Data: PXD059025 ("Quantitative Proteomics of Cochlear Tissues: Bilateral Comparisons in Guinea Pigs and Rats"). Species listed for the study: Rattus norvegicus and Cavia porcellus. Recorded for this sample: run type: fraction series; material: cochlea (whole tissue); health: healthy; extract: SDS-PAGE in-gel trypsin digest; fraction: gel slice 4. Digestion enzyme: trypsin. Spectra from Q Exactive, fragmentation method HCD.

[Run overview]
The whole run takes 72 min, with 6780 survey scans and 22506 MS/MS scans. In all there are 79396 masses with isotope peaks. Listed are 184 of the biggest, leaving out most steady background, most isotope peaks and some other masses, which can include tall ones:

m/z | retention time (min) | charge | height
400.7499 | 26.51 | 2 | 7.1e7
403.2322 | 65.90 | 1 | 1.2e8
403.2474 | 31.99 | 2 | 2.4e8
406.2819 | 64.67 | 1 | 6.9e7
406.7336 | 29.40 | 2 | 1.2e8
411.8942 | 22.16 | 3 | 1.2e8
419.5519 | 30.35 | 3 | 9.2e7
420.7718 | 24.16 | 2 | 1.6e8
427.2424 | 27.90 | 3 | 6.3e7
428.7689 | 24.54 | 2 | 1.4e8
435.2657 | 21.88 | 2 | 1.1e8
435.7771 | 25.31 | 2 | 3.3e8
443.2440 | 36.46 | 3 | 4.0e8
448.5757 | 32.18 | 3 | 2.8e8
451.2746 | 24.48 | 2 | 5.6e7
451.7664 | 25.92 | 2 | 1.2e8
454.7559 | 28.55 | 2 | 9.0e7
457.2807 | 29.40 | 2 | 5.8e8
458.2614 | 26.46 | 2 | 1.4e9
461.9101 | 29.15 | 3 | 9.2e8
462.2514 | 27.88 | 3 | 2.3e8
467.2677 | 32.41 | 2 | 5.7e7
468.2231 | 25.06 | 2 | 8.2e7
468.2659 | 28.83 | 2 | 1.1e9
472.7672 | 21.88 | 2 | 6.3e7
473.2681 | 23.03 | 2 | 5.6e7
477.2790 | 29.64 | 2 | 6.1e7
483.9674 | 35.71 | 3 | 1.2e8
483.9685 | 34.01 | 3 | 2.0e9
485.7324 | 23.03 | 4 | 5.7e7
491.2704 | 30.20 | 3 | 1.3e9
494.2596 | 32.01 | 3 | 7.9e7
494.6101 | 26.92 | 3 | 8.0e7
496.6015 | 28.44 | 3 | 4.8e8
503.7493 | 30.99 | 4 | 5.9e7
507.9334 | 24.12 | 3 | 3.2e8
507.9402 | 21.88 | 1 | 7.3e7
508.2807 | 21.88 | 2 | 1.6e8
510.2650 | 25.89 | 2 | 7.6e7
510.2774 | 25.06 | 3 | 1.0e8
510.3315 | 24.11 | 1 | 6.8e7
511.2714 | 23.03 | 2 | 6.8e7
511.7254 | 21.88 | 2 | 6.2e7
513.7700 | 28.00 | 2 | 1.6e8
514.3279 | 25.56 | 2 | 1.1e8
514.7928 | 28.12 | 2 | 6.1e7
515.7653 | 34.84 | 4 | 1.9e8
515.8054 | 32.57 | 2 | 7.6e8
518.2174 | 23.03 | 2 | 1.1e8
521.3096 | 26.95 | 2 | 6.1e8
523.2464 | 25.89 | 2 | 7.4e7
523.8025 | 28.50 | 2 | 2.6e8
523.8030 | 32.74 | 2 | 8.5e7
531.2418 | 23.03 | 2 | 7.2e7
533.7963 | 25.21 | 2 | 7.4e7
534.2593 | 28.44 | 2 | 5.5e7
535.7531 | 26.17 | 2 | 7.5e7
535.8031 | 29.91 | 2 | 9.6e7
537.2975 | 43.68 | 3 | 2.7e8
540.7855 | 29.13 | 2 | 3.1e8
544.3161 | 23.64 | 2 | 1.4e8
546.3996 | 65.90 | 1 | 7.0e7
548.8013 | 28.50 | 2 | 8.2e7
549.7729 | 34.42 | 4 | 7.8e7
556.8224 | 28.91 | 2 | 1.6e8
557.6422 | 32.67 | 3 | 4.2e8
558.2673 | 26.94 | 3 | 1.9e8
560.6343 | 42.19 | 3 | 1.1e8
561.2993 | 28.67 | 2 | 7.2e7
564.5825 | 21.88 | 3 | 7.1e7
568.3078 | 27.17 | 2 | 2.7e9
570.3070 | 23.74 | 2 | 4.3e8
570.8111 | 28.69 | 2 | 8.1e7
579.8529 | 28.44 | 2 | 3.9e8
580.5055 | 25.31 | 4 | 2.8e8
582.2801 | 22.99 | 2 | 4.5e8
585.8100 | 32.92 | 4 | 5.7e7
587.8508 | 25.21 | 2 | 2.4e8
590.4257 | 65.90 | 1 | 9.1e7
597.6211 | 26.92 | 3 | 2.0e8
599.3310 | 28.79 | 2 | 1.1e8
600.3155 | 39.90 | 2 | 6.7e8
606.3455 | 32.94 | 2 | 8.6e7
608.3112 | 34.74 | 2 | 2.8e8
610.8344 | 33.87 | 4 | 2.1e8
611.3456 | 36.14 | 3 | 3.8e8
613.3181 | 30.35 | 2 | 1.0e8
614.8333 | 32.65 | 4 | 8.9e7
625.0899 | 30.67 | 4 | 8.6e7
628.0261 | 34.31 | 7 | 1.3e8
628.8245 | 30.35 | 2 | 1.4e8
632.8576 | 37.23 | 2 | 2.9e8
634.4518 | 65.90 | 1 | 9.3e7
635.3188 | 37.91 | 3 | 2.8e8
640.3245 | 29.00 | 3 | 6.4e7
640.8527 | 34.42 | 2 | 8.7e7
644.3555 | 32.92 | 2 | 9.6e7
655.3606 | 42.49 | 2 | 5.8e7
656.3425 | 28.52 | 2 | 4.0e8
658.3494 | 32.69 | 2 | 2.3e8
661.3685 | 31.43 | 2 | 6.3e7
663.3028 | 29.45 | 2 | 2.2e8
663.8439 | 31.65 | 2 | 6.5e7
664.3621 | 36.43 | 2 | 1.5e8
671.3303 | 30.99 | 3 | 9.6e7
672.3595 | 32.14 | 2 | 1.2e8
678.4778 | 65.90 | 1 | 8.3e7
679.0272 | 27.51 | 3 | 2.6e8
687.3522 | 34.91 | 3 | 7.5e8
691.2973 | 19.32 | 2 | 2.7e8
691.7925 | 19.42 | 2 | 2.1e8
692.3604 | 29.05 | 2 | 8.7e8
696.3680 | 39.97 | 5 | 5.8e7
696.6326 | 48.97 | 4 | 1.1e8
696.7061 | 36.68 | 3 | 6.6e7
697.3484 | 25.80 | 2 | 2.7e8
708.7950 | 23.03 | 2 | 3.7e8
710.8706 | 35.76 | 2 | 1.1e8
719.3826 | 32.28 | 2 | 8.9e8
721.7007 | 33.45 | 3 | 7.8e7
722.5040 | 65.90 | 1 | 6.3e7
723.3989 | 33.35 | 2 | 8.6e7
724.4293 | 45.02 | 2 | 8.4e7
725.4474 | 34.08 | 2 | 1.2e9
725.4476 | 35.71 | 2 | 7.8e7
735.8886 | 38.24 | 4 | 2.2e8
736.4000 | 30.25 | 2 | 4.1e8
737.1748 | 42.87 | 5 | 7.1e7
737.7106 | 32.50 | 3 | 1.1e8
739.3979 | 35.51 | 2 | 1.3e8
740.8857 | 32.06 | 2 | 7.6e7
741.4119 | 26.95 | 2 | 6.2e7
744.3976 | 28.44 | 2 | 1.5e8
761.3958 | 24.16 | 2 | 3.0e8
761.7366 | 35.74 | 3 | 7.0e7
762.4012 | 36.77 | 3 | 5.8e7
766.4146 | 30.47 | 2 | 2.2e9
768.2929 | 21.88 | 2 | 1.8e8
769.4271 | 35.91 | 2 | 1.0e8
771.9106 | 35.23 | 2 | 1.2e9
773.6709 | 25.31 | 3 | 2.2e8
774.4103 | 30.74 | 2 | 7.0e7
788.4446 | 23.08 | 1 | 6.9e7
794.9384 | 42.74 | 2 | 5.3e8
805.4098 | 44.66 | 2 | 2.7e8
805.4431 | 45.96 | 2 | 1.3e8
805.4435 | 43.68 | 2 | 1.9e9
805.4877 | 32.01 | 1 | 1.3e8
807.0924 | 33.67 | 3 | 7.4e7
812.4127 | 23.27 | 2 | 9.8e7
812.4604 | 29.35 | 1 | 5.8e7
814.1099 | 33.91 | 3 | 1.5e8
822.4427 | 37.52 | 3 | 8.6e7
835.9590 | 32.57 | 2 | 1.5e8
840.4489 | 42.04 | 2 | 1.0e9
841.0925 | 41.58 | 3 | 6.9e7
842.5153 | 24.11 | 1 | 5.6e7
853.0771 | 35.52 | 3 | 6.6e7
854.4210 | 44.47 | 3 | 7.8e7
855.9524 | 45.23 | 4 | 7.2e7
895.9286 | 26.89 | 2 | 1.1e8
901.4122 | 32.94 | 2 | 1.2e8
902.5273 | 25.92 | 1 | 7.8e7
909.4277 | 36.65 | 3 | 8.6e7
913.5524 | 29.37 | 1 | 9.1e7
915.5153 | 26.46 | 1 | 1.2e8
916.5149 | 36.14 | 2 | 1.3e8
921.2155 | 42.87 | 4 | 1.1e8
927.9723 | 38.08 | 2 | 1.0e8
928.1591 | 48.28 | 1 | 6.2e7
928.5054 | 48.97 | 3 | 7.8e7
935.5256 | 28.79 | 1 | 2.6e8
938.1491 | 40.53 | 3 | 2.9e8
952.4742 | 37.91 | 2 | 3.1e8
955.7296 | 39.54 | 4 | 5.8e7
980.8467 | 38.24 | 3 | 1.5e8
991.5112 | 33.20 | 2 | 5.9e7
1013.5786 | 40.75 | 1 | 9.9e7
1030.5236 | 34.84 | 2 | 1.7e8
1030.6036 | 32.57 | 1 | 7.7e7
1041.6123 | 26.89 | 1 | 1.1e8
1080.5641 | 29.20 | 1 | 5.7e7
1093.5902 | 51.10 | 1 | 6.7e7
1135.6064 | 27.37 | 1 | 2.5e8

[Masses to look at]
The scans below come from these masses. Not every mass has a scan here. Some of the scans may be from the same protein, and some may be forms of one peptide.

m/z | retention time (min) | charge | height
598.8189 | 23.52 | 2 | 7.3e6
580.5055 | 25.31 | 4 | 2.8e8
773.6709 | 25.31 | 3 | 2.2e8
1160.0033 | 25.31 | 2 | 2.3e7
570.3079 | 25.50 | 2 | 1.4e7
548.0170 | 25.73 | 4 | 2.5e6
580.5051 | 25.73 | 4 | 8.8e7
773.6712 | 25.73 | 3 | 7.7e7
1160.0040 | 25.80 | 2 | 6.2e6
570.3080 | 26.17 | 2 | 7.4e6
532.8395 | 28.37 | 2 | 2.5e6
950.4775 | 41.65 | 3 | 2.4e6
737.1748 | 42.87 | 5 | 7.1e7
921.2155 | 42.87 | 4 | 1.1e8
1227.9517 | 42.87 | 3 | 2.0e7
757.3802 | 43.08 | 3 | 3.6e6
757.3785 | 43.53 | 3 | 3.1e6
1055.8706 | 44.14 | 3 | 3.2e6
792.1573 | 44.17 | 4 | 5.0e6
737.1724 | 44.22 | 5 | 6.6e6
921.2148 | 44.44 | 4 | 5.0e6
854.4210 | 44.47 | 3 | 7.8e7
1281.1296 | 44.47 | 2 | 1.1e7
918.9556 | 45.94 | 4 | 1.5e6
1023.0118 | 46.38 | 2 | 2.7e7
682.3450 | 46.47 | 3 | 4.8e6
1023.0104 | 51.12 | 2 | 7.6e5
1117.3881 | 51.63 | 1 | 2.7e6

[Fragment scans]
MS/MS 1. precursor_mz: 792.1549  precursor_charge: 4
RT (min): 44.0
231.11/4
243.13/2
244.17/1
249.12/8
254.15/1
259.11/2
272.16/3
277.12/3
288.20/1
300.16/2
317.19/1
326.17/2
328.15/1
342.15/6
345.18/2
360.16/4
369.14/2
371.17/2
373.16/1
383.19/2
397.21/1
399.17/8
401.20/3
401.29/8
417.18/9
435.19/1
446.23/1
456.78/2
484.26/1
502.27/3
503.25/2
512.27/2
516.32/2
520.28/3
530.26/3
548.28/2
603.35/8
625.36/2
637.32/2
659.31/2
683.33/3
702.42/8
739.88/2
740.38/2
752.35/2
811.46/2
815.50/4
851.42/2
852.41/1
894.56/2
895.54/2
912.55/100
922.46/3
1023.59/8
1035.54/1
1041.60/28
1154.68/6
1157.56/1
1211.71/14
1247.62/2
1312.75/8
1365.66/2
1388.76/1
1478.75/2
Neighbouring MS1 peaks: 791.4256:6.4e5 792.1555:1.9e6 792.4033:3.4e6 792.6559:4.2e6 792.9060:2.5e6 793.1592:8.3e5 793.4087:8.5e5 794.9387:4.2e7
Match: AHC(+57.02)ILEIQRDELPTELPDLAVDFVEDK (good, 90%)
Assigned peaks: y5 637.32 | y6 752.35 | y7 851.42 | y8 922.46 | y9 1035.54 | y11 1247.62 | b3 369.14 | b11 1365.66 | b11++ 683.33 | b12 1478.75 | b12++ 739.88 | b12++ isotope 740.38

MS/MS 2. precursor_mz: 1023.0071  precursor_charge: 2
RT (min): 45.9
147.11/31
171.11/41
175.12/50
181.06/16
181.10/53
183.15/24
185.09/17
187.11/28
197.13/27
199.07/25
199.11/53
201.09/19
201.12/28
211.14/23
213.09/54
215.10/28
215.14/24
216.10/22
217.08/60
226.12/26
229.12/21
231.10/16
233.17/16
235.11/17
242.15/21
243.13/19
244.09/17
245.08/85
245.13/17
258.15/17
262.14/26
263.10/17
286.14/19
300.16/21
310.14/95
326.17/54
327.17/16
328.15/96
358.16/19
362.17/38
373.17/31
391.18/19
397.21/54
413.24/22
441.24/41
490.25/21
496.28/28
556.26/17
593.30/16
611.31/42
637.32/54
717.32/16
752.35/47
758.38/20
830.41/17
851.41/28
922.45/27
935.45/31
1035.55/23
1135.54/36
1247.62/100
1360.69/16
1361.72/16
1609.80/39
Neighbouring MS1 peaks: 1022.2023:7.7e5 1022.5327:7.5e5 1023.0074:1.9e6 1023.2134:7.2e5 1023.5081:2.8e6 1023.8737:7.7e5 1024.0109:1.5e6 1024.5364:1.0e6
Compared with scan 1, this peptide measures about 1120.59 Da lighter. Shared peaks include scan 1's y5, y6, y7, y8, y9 and y11. Moved by the same mass: that scan's b11 to 245.08 (b2 here), b12 to 358.16 (b3 here).
Match: DELPTELPDLAVDFVEDK (firm, 99%)
Assigned peaks: y1 147.11 | y2 262.14 | y3 391.18 | y4 490.25 | y5 637.32 | y6 752.35 | y7 851.41 | y8 922.45 | y9 1035.55 | y11 1247.62 | b2 245.08 | b3 358.16 | b5 556.26 | y3-H2O 373.17 | a2 217.08 | AVD internal 286.14 | DLA internal 300.16 | PTE-H2O internal 310.14 | LPD internal 326.17 | PTE internal 328.15 | VDF internal 362.17 | PDLA internal 397.21 | PDLAV internal 496.28 | PDLAVD internal 611.31

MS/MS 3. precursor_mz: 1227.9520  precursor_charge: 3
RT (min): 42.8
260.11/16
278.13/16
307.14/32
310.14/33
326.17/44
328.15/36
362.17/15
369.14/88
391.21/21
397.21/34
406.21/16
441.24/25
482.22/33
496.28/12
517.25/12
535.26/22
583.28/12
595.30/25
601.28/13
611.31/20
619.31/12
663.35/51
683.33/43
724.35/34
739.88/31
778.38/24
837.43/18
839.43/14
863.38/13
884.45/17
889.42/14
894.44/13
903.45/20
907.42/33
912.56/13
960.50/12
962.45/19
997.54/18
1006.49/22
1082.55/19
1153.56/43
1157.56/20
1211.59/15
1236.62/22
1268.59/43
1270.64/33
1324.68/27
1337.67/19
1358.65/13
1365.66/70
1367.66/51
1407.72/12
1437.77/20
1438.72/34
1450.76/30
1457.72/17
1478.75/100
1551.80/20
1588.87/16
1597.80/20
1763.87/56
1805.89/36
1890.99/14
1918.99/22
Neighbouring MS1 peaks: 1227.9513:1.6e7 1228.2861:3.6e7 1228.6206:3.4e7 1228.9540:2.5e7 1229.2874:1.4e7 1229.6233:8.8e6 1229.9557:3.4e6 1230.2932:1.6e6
Compared with scan 1, this peptide measures about 516.24 Da heavier. Recurring here: scan 1's b3, b11, b11++, b12 and b12++. Moved by the same mass: scan 1's y5 to 1153.56 (y9 here), y6 to 1268.59 (y10 here), y7 to 1367.66 (y11 here), y11 to 1763.87 (y15 here).
Match: AHC(+57.02)ILEIQRDELPTELPDLAVDFVEDKEVC(+57.02)K (firm, 99%)
Assigned peaks: y2 307.14 | y3 406.21 | y4 535.26 | y5 663.35 | y6 778.38 | y7 907.42 | y8 1006.49 | y9 1153.56 | y10 1268.59 | y11 1367.66 | y15 1763.87 | b3 369.14 | b4 482.22 | b5 595.30 | b6 724.35 | b7 837.43 | b10 1236.62 | b11 1365.66 | b11++ 683.33 | b12 1478.75 | b12++ 739.88 | b15 1805.89 | b15++ 903.45 | b16 1918.99 | y4-H2O 517.25 | b15-H2O++ 894.44 | a11 1337.67 | a12 1450.76 | a16 1890.99 | PTE-H2O internal 310.14 | LPD internal 326.17 | PTE internal 328.15 | VDF internal 362.17 | PDLA internal 397.21 | ELPT internal 441.24 | PDLAV internal 496.28 | PDLAVD internal 611.31

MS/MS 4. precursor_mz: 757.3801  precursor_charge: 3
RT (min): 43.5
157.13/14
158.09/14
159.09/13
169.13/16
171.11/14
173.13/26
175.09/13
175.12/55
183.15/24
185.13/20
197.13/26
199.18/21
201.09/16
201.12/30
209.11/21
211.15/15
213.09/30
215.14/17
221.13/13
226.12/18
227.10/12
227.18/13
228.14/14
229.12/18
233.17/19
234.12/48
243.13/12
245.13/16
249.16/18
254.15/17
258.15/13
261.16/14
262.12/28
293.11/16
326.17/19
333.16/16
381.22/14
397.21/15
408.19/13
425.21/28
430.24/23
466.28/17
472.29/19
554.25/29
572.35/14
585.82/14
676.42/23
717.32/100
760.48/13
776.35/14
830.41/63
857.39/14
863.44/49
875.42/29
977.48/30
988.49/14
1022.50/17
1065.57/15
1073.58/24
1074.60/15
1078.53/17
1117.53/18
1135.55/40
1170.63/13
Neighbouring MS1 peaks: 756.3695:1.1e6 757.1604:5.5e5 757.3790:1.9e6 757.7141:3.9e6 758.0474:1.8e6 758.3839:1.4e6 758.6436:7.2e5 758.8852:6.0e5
Match: NFAEAKDVFLGTFLYEYSR (firm, 99%)
Assigned peaks: y1 175.12 | y3 425.21 | y4 554.25 | y5 717.32 | y6 830.41 | y7 977.48 | y8 1078.53 | y9 1135.55 | b2 262.12 | b3 333.16 | b8 875.42 | b9 1022.50 | y1-NH3 158.09 | y2-NH3 245.13 | y3-NH3 408.19 | y9-H2O 1117.53 | a2 234.12 | LG internal 171.11 | AE internal 201.09 | FL-CO internal 233.17 | FL internal 261.16 | YE internal 293.11

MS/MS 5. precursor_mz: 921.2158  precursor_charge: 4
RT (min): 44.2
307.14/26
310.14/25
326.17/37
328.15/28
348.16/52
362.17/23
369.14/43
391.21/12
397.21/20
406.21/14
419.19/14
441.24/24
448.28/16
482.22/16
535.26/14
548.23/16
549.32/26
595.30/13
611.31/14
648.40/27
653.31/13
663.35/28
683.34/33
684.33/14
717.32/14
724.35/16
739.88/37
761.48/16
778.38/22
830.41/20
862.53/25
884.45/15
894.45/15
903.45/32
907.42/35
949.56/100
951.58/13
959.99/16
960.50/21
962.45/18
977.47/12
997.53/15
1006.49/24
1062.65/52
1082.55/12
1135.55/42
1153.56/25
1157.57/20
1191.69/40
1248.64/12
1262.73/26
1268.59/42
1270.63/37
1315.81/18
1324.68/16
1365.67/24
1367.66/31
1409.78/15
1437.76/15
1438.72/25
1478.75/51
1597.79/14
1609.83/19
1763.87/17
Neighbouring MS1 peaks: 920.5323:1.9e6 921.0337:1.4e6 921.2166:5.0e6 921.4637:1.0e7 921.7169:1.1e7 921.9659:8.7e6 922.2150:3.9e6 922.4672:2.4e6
Same neutral mass as scan 3, in a different charge state. Recurring here: that scan's y5, y6, y7, y8, y9, y10, y11 and y15.
Match: AHC(+57.02)ILEIQRDELPTELPDLAVDFVEDKEVC(+57.02)K (firm, 99%)
Assigned peaks: y2 307.14 | y3 406.21 | y4 535.26 | y5 663.35 | y6 778.38 | y7 907.42 | y8 1006.49 | y9 1153.56 | y10 1268.59 | y11 1367.66 | y11++ 684.33 | y15 1763.87 | b3 369.14 | b4 482.22 | b5 595.30 | b6 724.35 | b11 1365.67 | b11++ 683.34 | b12 1478.75 | b12++ 739.88 | b15++ 903.45 | b16++ 959.99 | y9-H2O 1135.55 | b14-NH3++ 830.41 | b15-H2O++ 894.45 | PTE-H2O internal 310.14 | LPD internal 326.17 | PTE internal 328.15 | VDF internal 362.17 | PDLA internal 397.21 | ELPT internal 441.24 | PDLAVD internal 611.31 | PTELPD internal 653.31 | b16++ isotope 960.50

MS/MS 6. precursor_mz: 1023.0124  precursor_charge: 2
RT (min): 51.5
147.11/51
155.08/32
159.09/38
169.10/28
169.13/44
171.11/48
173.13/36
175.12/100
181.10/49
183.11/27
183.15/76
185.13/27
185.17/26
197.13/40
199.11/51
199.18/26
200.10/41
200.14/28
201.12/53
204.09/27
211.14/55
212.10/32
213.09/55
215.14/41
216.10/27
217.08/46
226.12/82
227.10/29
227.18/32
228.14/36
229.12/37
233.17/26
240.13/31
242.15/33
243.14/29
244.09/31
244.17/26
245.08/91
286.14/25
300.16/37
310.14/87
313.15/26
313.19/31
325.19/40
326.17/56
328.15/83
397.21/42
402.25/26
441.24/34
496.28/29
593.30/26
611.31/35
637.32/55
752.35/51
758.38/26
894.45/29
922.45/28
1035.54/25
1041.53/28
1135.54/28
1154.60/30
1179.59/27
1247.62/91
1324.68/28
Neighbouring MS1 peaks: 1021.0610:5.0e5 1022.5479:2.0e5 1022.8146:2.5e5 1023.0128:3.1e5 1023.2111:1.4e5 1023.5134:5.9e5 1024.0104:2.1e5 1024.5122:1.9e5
Same precursor as scan 2, but 6 min later. The peaks in common include that scan's b2, y1, y5, y6, y8, y9 and y11.
Match: DELPTELPDLAVDFVEDK (good, 90%)
Assigned peaks: y1 147.11 | y5 637.32 | y6 752.35 | y8 922.45 | y9 1035.54 | y11 1247.62 | b2 245.08 | a2 217.08

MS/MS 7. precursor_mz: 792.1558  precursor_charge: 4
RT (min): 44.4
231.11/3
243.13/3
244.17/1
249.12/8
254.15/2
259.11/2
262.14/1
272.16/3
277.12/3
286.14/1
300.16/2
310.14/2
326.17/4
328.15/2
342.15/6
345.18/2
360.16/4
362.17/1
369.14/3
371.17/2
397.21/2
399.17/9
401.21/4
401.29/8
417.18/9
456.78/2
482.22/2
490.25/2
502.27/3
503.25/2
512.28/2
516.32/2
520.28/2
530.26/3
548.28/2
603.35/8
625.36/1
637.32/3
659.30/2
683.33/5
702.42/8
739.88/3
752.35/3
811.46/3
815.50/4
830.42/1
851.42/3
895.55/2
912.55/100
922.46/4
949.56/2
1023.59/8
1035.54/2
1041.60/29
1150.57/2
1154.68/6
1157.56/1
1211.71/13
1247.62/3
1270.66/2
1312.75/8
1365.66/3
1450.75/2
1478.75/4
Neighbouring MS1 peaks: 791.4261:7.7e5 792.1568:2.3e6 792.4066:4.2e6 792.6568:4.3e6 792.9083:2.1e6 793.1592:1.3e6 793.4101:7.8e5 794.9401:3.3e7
Same precursor as scan 1 and at about the same time. Shared peaks include scan 1's b12, b12++, y5, y6, y7, y8, y9 and y11.
Match: AHC(+57.02)ILEIQRDELPTELPDLAVDFVEDK (good, 90%)
Assigned peaks: y2 262.14 | y4 490.25 | y5 637.32 | y6 752.35 | y7 851.42 | y8 922.46 | y9 1035.54 | y10 1150.57 | y11 1247.62 | b3 369.14 | b4 482.22 | b11 1365.66 | b11++ 683.33 | b12 1478.75 | b12++ 739.88 | b14-NH3++ 830.42 | a12 1450.75

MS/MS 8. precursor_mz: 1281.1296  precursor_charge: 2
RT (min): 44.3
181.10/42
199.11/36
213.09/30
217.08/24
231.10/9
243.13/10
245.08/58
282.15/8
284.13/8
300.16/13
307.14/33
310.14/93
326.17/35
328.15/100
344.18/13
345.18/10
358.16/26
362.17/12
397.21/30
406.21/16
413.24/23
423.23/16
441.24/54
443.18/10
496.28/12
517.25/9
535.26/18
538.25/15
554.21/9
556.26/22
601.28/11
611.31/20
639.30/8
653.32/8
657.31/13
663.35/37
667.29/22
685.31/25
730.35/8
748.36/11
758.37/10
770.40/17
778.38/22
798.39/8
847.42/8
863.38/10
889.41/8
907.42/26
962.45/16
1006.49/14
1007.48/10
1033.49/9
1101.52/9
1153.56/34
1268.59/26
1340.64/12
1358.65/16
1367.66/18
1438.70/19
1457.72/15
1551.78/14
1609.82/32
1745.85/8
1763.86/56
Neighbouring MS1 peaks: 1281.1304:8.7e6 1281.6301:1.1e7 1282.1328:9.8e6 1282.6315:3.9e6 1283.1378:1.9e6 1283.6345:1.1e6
Against scan 6, this peptide measures about 516.23 Da heavier. Shared peaks include scan 6's b2. Moved by the same mass: that scan's y1 to 663.35 (y5 here), y5 to 1153.56 (y9 here), y6 to 1268.59 (y10 here), y8 to 1438.70 (y12 here), y9 to 1551.78 (y13 here).
Match: DELPTELPDLAVDFVEDKEVC(+57.02)K (firm, 99%)
Assigned peaks: y2 307.14 | y3 406.21 | y4 535.26 | y5 663.35 | y6 778.38 | y7 907.42 | y8 1006.49 | y9 1153.56 | y10 1268.59 | y11 1367.66 | y12 1438.70 | y13 1551.78 | y15 1763.86 | b2 245.08 | b3 358.16 | b5 556.26 | b6 685.31 | b7 798.39 | y4-H2O 517.25 | y7-H2O 889.41 | y15-H2O 1745.85 | b5-H2O 538.25 | b6-H2O 667.29 | a2 217.08 | a6 657.31 | a7 770.40 | PT-H2O internal 181.10 | PT internal 199.11 | PD internal 213.09 | TE internal 231.10 | EL internal 243.13 | DLA internal 300.16 | PTE-H2O internal 310.14 | LPD internal 326.17 | PTE internal 328.15 | TEL internal 344.18 | VDF internal 362.17 | PDLA internal 397.21 | ELPT internal 441.24 | PDLAV internal 496.28 | PDLAVD internal 611.31 | PTELPD internal 653.32

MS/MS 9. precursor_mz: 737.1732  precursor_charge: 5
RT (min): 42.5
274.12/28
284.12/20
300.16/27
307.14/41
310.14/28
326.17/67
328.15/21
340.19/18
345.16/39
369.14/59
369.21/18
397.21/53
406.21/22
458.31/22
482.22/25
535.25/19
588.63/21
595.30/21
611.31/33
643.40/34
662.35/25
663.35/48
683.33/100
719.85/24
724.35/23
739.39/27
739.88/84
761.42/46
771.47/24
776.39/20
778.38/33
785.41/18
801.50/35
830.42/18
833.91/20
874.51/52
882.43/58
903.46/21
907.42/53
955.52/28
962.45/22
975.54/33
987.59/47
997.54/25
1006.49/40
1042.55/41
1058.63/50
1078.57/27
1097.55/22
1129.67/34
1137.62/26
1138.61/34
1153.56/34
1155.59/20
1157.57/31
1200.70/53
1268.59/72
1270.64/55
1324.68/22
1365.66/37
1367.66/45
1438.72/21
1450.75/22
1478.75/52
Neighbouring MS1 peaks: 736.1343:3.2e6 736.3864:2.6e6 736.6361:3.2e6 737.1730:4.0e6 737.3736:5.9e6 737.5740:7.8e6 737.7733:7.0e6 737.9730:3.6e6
Same neutral mass as scan 5, in a different charge state, but 2 min earlier. Shared peaks include scan 5's y4, y5, y6, y7, y8, y9, y10 and y11.
Match: AHC(+57.02)ILEIQRDELPTELPDLAVDFVEDKEVC(+57.02)K (firm, 99%)
Assigned peaks: y2 307.14 | y3 406.21 | y4 535.25 | y5 663.35 | y6 778.38 | y7 907.42 | y8 1006.49 | y9 1153.56 | y10 1268.59 | y11 1367.66 | y12++ 719.85 | y13++ 776.39 | y14++ 833.91 | y15++ 882.43 | y15+++ 588.63 | b3 369.14 | b4 482.22 | b5 595.30 | b6 724.35 | b11 1365.66 | b11++ 683.33 | b12 1478.75 | b12++ 739.88 | b15++ 903.46 | a12 1450.75 | C(+57.02)I internal 274.12 | DLA internal 300.16 | PTE-H2O internal 310.14 | LPD internal 326.17 | PTE internal 328.15 | ELP internal 340.19 | PDLA internal 397.21 | PDLAVD internal 611.31

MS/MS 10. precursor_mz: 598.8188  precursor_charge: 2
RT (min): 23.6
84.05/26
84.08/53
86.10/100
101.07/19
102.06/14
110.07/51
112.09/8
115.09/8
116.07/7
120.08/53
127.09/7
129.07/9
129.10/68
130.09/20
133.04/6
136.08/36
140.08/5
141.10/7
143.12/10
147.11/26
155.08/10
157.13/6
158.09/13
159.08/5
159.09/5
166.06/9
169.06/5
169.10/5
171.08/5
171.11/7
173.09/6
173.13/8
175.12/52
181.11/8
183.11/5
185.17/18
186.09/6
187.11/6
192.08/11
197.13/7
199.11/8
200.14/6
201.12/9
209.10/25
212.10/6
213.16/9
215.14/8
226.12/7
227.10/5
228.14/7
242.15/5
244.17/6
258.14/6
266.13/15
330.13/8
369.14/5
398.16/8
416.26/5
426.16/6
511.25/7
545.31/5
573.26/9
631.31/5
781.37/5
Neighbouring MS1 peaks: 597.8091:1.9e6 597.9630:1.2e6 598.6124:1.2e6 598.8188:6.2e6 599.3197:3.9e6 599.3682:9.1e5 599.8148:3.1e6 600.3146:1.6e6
Match: AH(+57.02)C(+57.02)ILEIQR (speculative, 30%); alternatively (+57.02)-AHC(+57.02)ILEIQR (speculative, 20%); alternatively AHC(+57.02)ILE(+57.02)IQR (speculative, 15%)
Positional isomers that this scan does not fully resolve.
Assigned peaks for the first candidate: y1 175.12 | y3 416.26 | y4 545.31 | b2 266.13 | b3 426.16 | b6 781.37 | y1-NH3 158.09 | a3 398.16 | immonium E-H2O 84.05 | immonium L/I 86.10 | immonium Q 101.07 | immonium E 102.06 | immonium H 110.07 | immonium R-NH3 112.09 | immonium C(cam) 133.04

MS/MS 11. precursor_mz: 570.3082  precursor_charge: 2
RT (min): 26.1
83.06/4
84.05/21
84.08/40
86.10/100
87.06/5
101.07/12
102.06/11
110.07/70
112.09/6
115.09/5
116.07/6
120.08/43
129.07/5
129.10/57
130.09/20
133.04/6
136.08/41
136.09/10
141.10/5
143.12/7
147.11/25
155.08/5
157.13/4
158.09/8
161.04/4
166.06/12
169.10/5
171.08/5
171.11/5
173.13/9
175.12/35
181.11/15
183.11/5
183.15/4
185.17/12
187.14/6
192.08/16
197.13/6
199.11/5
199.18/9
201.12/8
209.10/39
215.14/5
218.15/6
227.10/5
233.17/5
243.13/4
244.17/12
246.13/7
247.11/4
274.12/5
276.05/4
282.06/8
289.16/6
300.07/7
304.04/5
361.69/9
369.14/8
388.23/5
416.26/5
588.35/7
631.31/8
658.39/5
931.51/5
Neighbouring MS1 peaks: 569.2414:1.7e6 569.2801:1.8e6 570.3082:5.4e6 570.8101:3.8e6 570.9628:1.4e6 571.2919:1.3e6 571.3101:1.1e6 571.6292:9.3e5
Match: AHC(+57.02)ILEIQR (firm, 99%)
Assigned peaks: y1 175.12 | y3 416.26 | y5 658.39 | y7 931.51 | b2 209.10 | b3 369.14 | y1-NH3 158.09 | a2 181.11 | immonium E-H2O 84.05 | immonium L/I 86.10 | immonium Q 101.07 | immonium E 102.06 | immonium H 110.07 | immonium R-NH3 112.09 | immonium C(cam) 133.04

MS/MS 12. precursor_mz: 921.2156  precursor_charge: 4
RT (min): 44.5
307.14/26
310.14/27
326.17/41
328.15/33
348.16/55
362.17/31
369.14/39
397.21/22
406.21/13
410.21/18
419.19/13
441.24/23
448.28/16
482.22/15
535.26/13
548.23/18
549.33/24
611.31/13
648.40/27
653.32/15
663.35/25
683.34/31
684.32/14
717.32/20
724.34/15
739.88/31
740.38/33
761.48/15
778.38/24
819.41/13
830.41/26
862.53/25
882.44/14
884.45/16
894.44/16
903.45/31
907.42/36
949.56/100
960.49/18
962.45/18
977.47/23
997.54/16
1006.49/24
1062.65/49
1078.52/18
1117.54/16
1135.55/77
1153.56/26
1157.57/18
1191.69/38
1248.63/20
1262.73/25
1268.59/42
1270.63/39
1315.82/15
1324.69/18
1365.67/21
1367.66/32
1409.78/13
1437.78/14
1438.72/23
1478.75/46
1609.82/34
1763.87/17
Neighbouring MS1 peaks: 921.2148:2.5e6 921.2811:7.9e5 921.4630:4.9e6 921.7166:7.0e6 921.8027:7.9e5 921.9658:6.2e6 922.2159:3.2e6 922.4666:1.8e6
Same precursor as scan 5 and at about the same time. The peaks in common include that scan's y6, y7, y8, y9, y10, y11, y11++ and y15.
Match: AHC(+57.02)ILEIQRDELPTELPDLAVDFVEDKEVC(+57.02)K (firm, 99%)
Assigned peaks: y2 307.14 | y3 406.21 | y4 535.26 | y5 663.35 | y6 778.38 | y7 907.42 | y8 1006.49 | y9 1153.56 | y10 1268.59 | y11 1367.66 | y11++ 684.32 | y15 1763.87 | y15++ 882.44 | b3 369.14 | b4 482.22 | b6 724.34 | b11 1365.67 | b11++ 683.34 | b12 1478.75 | b12++ 739.88 | b15++ 903.45 | y9-H2O 1135.55 | b14-NH3++ 830.41 | b15-H2O++ 894.44 | PTE-H2O internal 310.14 | LPD internal 326.17 | PTE internal 328.15 | VDF internal 362.17 | PDLA internal 397.21 | ELPT internal 441.24 | PDLAVD internal 611.31 | PTELPD internal 653.32 | b12++ isotope 740.38

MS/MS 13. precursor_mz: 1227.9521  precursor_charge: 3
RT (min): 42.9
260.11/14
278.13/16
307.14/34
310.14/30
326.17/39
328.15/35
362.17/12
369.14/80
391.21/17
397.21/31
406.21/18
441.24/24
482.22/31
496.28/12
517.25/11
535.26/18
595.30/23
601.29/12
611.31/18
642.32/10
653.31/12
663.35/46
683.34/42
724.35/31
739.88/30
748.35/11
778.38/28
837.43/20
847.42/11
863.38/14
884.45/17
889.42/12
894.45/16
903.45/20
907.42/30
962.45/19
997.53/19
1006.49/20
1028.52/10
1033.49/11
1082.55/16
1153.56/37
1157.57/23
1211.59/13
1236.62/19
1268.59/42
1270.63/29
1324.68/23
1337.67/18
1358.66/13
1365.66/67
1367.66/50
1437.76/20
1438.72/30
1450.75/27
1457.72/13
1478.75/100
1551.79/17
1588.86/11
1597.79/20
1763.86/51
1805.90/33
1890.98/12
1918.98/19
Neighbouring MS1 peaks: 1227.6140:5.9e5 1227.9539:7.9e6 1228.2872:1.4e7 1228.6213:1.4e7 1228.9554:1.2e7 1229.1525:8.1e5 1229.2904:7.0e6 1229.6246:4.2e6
Same precursor as scan 3 and at about the same time. Recurring here: that scan's y5, y6, y7, y8, y9, y10, y11 and y15.
Match: AHC(+57.02)ILEIQRDELPTELPDLAVDFVEDKEVC(+57.02)K (firm, 99%)
Assigned peaks: y2 307.14 | y3 406.21 | y4 535.26 | y5 663.35 | y6 778.38 | y7 907.42 | y8 1006.49 | y9 1153.56 | y10 1268.59 | y11 1367.66 | y15 1763.86 | b3 369.14 | b4 482.22 | b5 595.30 | b6 724.35 | b7 837.43 | b10 1236.62 | b11 1365.66 | b11++ 683.34 | b12 1478.75 | b12++ 739.88 | b15 1805.90 | b15++ 903.45 | b16 1918.98 | y4-H2O 517.25 | y7-H2O 889.42 | b15-H2O++ 894.45 | a11 1337.67 | a12 1450.75 | a16 1890.98 | PTE-H2O internal 310.14 | LPD internal 326.17 | PTE internal 328.15 | VDF internal 362.17 | PDLA internal 397.21 | ELPT internal 441.24 | PDLAV internal 496.28 | PDLAVD internal 611.31 | PTELPD internal 653.31

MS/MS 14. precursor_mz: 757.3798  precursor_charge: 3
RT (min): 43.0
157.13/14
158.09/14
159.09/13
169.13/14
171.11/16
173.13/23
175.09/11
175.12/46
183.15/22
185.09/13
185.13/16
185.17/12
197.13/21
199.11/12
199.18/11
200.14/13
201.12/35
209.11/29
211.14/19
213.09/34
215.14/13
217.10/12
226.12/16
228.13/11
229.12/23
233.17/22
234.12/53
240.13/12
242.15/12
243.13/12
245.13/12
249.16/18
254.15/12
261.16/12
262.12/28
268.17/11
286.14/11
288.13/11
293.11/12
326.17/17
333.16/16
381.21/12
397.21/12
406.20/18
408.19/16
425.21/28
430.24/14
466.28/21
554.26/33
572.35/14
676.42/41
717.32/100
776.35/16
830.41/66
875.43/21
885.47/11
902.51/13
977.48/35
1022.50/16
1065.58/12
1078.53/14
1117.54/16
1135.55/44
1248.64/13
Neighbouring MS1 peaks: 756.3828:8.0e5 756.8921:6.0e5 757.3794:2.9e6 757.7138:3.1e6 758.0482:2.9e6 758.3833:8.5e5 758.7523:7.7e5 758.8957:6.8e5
Same precursor as scan 4 and at about the same time. Recurring here: scan 4's y1, y3, y4, y5, y6, y7, y8 and y9.
Match: NFAEAKDVFLGTFLYEYSR (firm, 99%)
Assigned peaks: y1 175.12 | y3 425.21 | y4 554.26 | y5 717.32 | y6 830.41 | y7 977.48 | y8 1078.53 | y9 1135.55 | y10 1248.64 | b2 262.12 | b3 333.16 | b7 776.35 | b8 875.43 | b9 1022.50 | y1-NH3 158.09 | y2-NH3 245.13 | y3-NH3 408.19 | y9-H2O 1117.54 | a2 234.12 | LG internal 171.11 | AK internal 200.14 | FL-CO internal 233.17 | FL internal 261.16 | YE internal 293.11 | LYE internal 406.20

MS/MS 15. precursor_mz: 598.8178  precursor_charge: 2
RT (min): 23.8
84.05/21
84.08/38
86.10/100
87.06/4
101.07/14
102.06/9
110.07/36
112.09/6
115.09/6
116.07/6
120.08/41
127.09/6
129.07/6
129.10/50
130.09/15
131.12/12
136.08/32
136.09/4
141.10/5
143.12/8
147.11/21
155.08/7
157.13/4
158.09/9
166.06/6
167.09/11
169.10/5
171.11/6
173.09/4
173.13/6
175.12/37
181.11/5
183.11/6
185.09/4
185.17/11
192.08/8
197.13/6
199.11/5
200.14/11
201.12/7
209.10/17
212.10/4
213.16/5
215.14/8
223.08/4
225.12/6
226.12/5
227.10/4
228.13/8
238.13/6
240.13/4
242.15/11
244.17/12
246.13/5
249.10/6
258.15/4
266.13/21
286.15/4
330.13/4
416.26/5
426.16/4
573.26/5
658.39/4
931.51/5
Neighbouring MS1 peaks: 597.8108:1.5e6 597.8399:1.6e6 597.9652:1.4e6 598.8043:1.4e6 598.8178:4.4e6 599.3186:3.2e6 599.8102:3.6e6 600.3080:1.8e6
Match: AH(+57.02)C(+57.02)ILEIQR (tentative, 45%); alternatively (+57.02)-AHC(+57.02)ILEIQR (tentative, 40%)
Positional isomers that this scan does not fully resolve.
Assigned peaks for the first candidate: y1 175.12 | y3 416.26 | y5 658.39 | y7 931.51 | b2 266.13 | b3 426.16 | y1-NH3 158.09 | y2-NH3 286.15 | a2 238.13 | immonium E-H2O 84.05 | immonium L/I 86.10 | immonium Q 101.07 | immonium E 102.06 | immonium H 110.07 | immonium R-NH3 112.09

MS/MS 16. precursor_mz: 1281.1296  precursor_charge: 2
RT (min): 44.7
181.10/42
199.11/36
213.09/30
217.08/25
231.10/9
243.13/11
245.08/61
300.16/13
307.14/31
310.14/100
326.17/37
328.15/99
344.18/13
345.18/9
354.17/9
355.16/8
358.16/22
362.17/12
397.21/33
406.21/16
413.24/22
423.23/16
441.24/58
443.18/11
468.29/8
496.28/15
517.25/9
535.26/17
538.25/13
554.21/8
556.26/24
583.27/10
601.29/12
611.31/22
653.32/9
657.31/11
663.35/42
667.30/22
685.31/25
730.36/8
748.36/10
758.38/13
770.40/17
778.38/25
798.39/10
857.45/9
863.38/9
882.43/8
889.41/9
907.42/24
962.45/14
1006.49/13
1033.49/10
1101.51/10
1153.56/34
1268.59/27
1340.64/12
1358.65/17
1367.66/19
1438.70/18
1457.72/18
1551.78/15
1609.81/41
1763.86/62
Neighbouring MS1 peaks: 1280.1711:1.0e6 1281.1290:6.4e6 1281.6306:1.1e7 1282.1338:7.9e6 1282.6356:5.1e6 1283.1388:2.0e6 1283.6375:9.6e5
Same precursor as scan 8 and at about the same time. The peaks in common include that scan's y7, y8, y9, y10, y11, y12, y13 and y15.
Match: DELPTELPDLAVDFVEDKEVC(+57.02)K (firm, 99%)
Assigned peaks: y2 307.14 | y3 406.21 | y4 535.26 | y5 663.35 | y6 778.38 | y7 907.42 | y8 1006.49 | y9 1153.56 | y10 1268.59 | y11 1367.66 | y12 1438.70 | y13 1551.78 | y15 1763.86 | y15++ 882.43 | b2 245.08 | b3 358.16 | b5 556.26 | b6 685.31 | b7 798.39 | y4-H2O 517.25 | y7-H2O 889.41 | b5-H2O 538.25 | b6-H2O 667.30 | a2 217.08 | a6 657.31 | a7 770.40 | PT-H2O internal 181.10 | PT internal 199.11 | PD internal 213.09 | TE internal 231.10 | EL internal 243.13 | DLA internal 300.16 | PTE-H2O internal 310.14 | LPD internal 326.17 | PTE internal 328.15 | TEL internal 344.18 | VDF internal 362.17 | PDLA internal 397.21 | ELPT internal 441.24 | PDLAV internal 496.28 | PDLAVD internal 611.31 | PTELPD internal 653.32

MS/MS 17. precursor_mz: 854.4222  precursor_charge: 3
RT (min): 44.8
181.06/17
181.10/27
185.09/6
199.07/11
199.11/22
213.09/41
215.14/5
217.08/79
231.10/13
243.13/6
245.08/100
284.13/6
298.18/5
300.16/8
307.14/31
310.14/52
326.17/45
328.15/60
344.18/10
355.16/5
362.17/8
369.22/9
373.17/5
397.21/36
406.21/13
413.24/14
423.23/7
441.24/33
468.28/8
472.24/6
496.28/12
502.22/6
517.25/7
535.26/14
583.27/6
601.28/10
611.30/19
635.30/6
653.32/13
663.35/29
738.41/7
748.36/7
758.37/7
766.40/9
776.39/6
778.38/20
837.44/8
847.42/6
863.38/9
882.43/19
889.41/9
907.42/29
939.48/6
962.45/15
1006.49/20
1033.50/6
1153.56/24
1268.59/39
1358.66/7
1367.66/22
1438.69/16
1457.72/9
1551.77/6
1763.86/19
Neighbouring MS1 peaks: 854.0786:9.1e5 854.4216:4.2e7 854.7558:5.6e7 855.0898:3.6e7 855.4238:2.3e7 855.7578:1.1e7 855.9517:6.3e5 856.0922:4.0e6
Same neutral mass as scan 8, in a different charge state and at about the same time. Recurring here: scan 8's y7, y8, y9, y10, y11, y12, y13 and y15.
Match: DELPTELPDLAVDFVEDKEVC(+57.02)K (firm, 99%)
Assigned peaks: y2 307.14 | y3 406.21 | y4 535.26 | y5 663.35 | y6 778.38 | y7 907.42 | y8 1006.49 | y9 1153.56 | y10 1268.59 | y11 1367.66 | y12 1438.69 | y13 1551.77 | y13++ 776.39 | y15 1763.86 | y15++ 882.43 | b2 245.08 | y4-H2O 517.25 | y7-H2O 889.41 | a2 217.08 | PT-H2O internal 181.10 | PD-CO internal 185.09 | PT internal 199.11 | PD internal 213.09 | EL-CO internal 215.14 | TE internal 231.10 | EL internal 243.13 | DLA internal 300.16 | PTE-H2O internal 310.14 | LPD internal 326.17 | PTE internal 328.15 | TEL internal 344.18 | EDK-H2O internal 355.16 | VDF internal 362.17 | EDK internal 373.17 | PDLA internal 397.21 | ELPT internal 441.24 | VEDK internal 472.24 | PDLAV internal 496.28 | EDKE internal 502.22 | PDLAVD internal 611.30 | PTELPD internal 653.32

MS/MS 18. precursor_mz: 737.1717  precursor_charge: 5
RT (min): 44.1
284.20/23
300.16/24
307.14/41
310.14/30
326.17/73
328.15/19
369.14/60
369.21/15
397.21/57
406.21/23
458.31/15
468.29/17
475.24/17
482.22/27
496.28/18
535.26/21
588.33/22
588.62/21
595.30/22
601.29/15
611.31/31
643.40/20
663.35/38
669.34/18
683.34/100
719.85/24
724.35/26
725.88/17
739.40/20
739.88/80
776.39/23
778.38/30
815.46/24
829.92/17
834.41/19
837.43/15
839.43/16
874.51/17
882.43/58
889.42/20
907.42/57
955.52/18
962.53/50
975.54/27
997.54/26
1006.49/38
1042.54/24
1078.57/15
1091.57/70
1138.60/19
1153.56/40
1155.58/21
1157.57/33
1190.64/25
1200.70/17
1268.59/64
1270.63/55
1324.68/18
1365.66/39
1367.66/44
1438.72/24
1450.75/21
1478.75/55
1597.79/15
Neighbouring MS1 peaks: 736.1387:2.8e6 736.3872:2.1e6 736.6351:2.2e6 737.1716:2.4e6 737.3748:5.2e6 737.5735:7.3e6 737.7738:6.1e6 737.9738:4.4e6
The same precursor as scan 9, but 2 min later. Recurring here: that scan's y8, y9, y10, y11, y12++, y13++, y15++ and y15+++.
Match: AHC(+57.02)ILEIQRDELPTELPDLAVDFVEDKEVC(+57.02)K (firm, 99%)
Assigned peaks: y2 307.14 | y3 406.21 | y4 535.26 | y5 663.35 | y6 778.38 | y7 907.42 | y8 1006.49 | y9 1153.56 | y10 1268.59 | y11 1367.66 | y12++ 719.85 | y13++ 776.39 | y15++ 882.43 | y15+++ 588.62 | y17+++ 669.34 | b3 369.14 | b4 482.22 | b5 595.30 | b6 724.35 | b7 837.43 | b11 1365.66 | b11++ 683.34 | b12 1478.75 | b12++ 739.88 | y7-H2O 889.42 | b14-H2O++ 829.92 | a12 1450.75 | LAV internal 284.20 | DLA internal 300.16 | PTE-H2O internal 310.14 | LPD internal 326.17 | PTE internal 328.15 | PDLA internal 397.21 | PDLAV internal 496.28 | PDLAVD internal 611.31

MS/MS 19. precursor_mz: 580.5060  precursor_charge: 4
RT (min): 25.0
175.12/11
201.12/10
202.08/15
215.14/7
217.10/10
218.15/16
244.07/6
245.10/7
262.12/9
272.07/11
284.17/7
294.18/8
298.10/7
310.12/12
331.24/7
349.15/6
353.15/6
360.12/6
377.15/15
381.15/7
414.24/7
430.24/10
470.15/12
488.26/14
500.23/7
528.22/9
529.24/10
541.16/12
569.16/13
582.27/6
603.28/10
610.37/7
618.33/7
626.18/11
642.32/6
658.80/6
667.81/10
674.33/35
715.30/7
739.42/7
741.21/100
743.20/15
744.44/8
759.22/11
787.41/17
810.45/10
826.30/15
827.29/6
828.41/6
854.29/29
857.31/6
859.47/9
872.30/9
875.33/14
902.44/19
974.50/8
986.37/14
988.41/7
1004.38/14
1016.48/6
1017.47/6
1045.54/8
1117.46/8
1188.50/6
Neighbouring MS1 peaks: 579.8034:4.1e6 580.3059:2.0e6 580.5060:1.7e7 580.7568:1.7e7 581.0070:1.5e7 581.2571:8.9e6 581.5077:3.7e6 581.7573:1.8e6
Match: EC(+57.02)C(+57.02)HGDLLEC(+57.02)ADDRQELAK (firm, 99%)
Assigned peaks: y2 218.15 | y3 331.24 | y6 744.44 | y7 859.47 | y7++ 430.24 | y8 974.50 | y9 1045.54 | y10++ 603.28 | y11++ 667.81 | b6 759.22 | b7 872.30 | y2-NH3 201.12 | y11-H2O++ 658.80 | b2-H2O 272.07 | b4-H2O 569.16 | b5-H2O 626.18 | b6-H2O 741.21 | b7-H2O 854.29 | b16-NH3++ 986.37 | C(+57.02)H internal 298.10 | HGD internal 310.12 | C(+57.02)HGD internal 470.15 | DRQE internal 529.24

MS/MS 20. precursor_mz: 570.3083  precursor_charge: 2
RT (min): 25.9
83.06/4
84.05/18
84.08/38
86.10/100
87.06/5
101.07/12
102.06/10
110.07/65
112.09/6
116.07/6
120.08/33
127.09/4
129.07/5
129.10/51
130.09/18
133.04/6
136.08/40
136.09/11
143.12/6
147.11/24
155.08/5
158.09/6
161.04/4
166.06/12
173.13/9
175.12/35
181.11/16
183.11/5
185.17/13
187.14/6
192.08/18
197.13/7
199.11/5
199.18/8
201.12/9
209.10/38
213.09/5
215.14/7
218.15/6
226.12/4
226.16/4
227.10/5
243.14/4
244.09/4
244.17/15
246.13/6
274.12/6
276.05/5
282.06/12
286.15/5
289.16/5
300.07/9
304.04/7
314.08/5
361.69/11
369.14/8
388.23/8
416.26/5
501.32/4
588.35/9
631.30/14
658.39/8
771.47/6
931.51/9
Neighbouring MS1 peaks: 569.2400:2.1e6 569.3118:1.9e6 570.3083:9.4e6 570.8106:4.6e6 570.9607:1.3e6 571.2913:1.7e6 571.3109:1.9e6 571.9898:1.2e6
Same precursor as scan 11 and at about the same time. The peaks in common include scan 11's b2, b3, y1, y3, y5 and y7.
Match: AHC(+57.02)ILEIQR (firm, 99%)
Assigned peaks: y1 175.12 | y3 416.26 | y5 658.39 | y6 771.47 | y7 931.51 | b2 209.10 | b3 369.14 | y1-NH3 158.09 | y2-NH3 286.15 | a2 181.11 | immonium E-H2O 84.05 | immonium L/I 86.10 | immonium Q 101.07 | immonium E 102.06 | immonium H 110.07 | immonium R-NH3 112.09 | immonium C(cam) 133.04

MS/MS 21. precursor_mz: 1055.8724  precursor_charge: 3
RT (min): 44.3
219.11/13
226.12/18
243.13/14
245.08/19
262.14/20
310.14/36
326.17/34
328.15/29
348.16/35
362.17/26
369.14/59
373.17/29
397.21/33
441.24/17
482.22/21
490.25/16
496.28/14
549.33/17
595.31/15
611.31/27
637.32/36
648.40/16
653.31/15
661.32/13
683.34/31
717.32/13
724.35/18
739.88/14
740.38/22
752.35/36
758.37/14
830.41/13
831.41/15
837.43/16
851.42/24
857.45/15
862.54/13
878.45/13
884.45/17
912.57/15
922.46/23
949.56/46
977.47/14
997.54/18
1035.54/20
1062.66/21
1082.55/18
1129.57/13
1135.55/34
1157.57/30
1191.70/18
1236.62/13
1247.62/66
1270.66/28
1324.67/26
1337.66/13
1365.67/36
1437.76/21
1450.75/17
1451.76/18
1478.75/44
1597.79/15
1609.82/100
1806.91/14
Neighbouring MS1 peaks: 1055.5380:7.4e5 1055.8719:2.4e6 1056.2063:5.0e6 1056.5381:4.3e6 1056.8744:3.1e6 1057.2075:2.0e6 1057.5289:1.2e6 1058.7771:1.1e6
The same neutral mass as scan 7, at another charge and at about the same time. Recurring here: scan 7's y2, y4, y5, y6, y7, y8, y9 and y11.
Match: AHC(+57.02)ILEIQRDELPTELPDLAVDFVEDK (firm, 99%)
Assigned peaks: y2 262.14 | y4 490.25 | y5 637.32 | y6 752.35 | y7 851.42 | y8 922.46 | y9 1035.54 | y11 1247.62 | b3 369.14 | b4 482.22 | b5 595.31 | b6 724.35 | b7 837.43 | b10 1236.62 | b11 1365.67 | b11++ 683.34 | b12 1478.75 | b12++ 739.88 | y3-H2O 373.17 | b14-NH3++ 830.41 | a11 1337.66 | a12 1450.75 | PTE-H2O internal 310.14 | LPD internal 326.17 | PTE internal 328.15 | VDF internal 362.17 | PDLA internal 397.21 | ELPT internal 441.24 | PDLAV internal 496.28 | PDLAVD internal 611.31 | PTELPD internal 653.31 | b12++ isotope 740.38 | a12 isotope 1451.76

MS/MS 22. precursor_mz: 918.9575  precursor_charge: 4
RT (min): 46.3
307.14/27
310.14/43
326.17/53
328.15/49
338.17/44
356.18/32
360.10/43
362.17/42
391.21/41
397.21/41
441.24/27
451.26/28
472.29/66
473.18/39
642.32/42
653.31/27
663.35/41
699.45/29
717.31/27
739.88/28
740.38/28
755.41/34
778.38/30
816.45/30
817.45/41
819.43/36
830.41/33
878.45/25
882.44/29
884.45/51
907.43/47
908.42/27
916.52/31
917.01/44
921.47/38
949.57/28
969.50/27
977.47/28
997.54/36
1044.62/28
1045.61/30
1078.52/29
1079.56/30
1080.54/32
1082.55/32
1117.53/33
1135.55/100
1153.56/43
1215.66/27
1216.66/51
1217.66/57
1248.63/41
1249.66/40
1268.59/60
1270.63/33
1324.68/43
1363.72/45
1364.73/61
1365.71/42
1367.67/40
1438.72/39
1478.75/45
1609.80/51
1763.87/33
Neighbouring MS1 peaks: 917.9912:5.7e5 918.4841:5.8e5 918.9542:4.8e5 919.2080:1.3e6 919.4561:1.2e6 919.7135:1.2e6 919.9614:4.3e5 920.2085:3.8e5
Match: AHC(+47.98)ILEIQRDELPTELPDLAVDFVEDKEVC(+57.02)K (tentative, 40%)
Assigned peaks: y2 307.14 | y5 663.35 | y6 778.38 | y7 907.43 | y9 1153.56 | y10 1268.59 | y11 1367.67 | y12 1438.72 | y15 1763.87 | y15++ 882.44 | b3 360.10 | b4 473.18 | y9-H2O 1135.55 | PTE-H2O internal 310.14 | LPD internal 326.17 | PTE internal 328.15 | VDF internal 362.17 | PDLA internal 397.21 | ELPT internal 441.24 | PTELPD internal 653.31

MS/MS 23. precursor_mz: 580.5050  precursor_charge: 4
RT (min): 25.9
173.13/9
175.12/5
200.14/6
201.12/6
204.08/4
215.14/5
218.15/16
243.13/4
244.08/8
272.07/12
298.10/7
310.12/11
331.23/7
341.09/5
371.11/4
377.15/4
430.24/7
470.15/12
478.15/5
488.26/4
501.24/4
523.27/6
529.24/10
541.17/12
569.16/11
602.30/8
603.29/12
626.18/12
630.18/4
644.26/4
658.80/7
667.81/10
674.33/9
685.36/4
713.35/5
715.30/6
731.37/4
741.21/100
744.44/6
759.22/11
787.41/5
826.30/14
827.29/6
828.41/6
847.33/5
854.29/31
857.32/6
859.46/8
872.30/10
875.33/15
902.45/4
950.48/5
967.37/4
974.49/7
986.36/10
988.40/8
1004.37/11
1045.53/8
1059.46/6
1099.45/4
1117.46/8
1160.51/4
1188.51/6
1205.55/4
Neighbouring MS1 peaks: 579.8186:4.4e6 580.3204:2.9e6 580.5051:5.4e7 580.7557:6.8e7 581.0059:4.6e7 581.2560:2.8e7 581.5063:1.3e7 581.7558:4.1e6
The same precursor as scan 19. Recurring here: that scan's y3, y6, y7, y7++, y8, y9, y10++ and y11++.
Match: EC(+57.02)C(+57.02)HGDLLEC(+57.02)ADDRQELAK (firm, 99%)
Assigned peaks: y2 218.15 | y3 331.23 | y6 744.44 | y7 859.46 | y7++ 430.24 | y8 974.49 | y9 1045.53 | y9++ 523.27 | y10 1205.55 | y10++ 603.29 | y11++ 667.81 | b6 759.22 | b7 872.30 | y2-H2O 200.14 | y2-NH3 201.12 | y11-H2O++ 658.80 | b2-H2O 272.07 | b4-H2O 569.16 | b5-H2O 626.18 | b6-H2O 741.21 | b6-H2O++ 371.11 | b7-H2O 854.29 | b8-H2O 967.37 | b14-H2O++ 857.32 | b16-NH3++ 986.36 | LE-CO internal 215.14 | LE internal 243.13 | C(+57.02)H internal 298.10 | HGD internal 310.12 | C(+57.02)HGD internal 470.15 | DRQE internal 529.24

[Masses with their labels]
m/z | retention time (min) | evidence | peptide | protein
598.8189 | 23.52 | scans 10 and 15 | AH(+57.02)C(+57.02)ILEIQR (site uncertain) | ALB
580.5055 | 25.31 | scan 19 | EC(+57.02)C(+57.02)HGDLLEC(+57.02)ADDRQELAK | ALB
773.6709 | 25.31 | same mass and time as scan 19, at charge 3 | EC(+57.02)C(+57.02)HGDLLEC(+57.02)ADDRQELAK | ALB
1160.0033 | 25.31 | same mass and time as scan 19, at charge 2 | EC(+57.02)C(+57.02)HGDLLEC(+57.02)ADDRQELAK | ALB
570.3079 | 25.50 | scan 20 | AHC(+57.02)ILEIQR | ALB
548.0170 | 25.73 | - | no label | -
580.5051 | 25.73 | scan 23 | EC(+57.02)C(+57.02)HGDLLEC(+57.02)ADDRQELAK | ALB
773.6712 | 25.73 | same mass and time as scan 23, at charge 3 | EC(+57.02)C(+57.02)HGDLLEC(+57.02)ADDRQELAK | ALB
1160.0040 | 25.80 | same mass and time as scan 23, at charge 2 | EC(+57.02)C(+57.02)HGDLLEC(+57.02)ADDRQELAK | ALB
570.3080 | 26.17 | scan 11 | AHC(+57.02)ILEIQR | ALB
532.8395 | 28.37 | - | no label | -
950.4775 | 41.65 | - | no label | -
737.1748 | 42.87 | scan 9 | AHC(+57.02)ILEIQRDELPTELPDLAVDFVEDKEVC(+57.02)K | ALB
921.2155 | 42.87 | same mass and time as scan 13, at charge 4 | AHC(+57.02)ILEIQRDELPTELPDLAVDFVEDKEVC(+57.02)K | ALB
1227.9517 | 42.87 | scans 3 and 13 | AHC(+57.02)ILEIQRDELPTELPDLAVDFVEDKEVC(+57.02)K | ALB
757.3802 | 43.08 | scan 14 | NFAEAKDVFLGTFLYEYSR | ALB
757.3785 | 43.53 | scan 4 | NFAEAKDVFLGTFLYEYSR | ALB
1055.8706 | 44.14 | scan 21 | AHC(+57.02)ILEIQRDELPTELPDLAVDFVEDK | ALB
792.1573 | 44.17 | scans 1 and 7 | AHC(+57.02)ILEIQRDELPTELPDLAVDFVEDK | ALB
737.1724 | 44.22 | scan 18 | AHC(+57.02)ILEIQRDELPTELPDLAVDFVEDKEVC(+57.02)K | ALB
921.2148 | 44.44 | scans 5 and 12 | AHC(+57.02)ILEIQRDELPTELPDLAVDFVEDKEVC(+57.02)K | ALB
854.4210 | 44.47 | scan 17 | DELPTELPDLAVDFVEDKEVC(+57.02)K | ALB
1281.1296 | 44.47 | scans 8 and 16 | DELPTELPDLAVDFVEDKEVC(+57.02)K | ALB
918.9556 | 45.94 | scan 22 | AHC(+47.98)ILEIQRDELPTELPDLAVDFVEDKEVC(+57.02)K (only a guess) | ALB, if the peptide is right
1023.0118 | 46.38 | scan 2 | DELPTELPDLAVDFVEDK | ALB
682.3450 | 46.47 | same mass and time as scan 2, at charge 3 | DELPTELPDLAVDFVEDK | ALB
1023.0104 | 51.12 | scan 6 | DELPTELPDLAVDFVEDK | ALB
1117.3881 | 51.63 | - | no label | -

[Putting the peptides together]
- Scans 1, 2, 3, 4, 5, 6, 7, 8, 9, 11, 12, 13, 14, 15, 16, 17, 18, 19, 20, 21 and 23: 7 peptides of Albumin (ALB, Q6WDN9). These scans cover residues 268-286 and 311-360 of its 608 residues. Scans 10 and 22 may belong here too.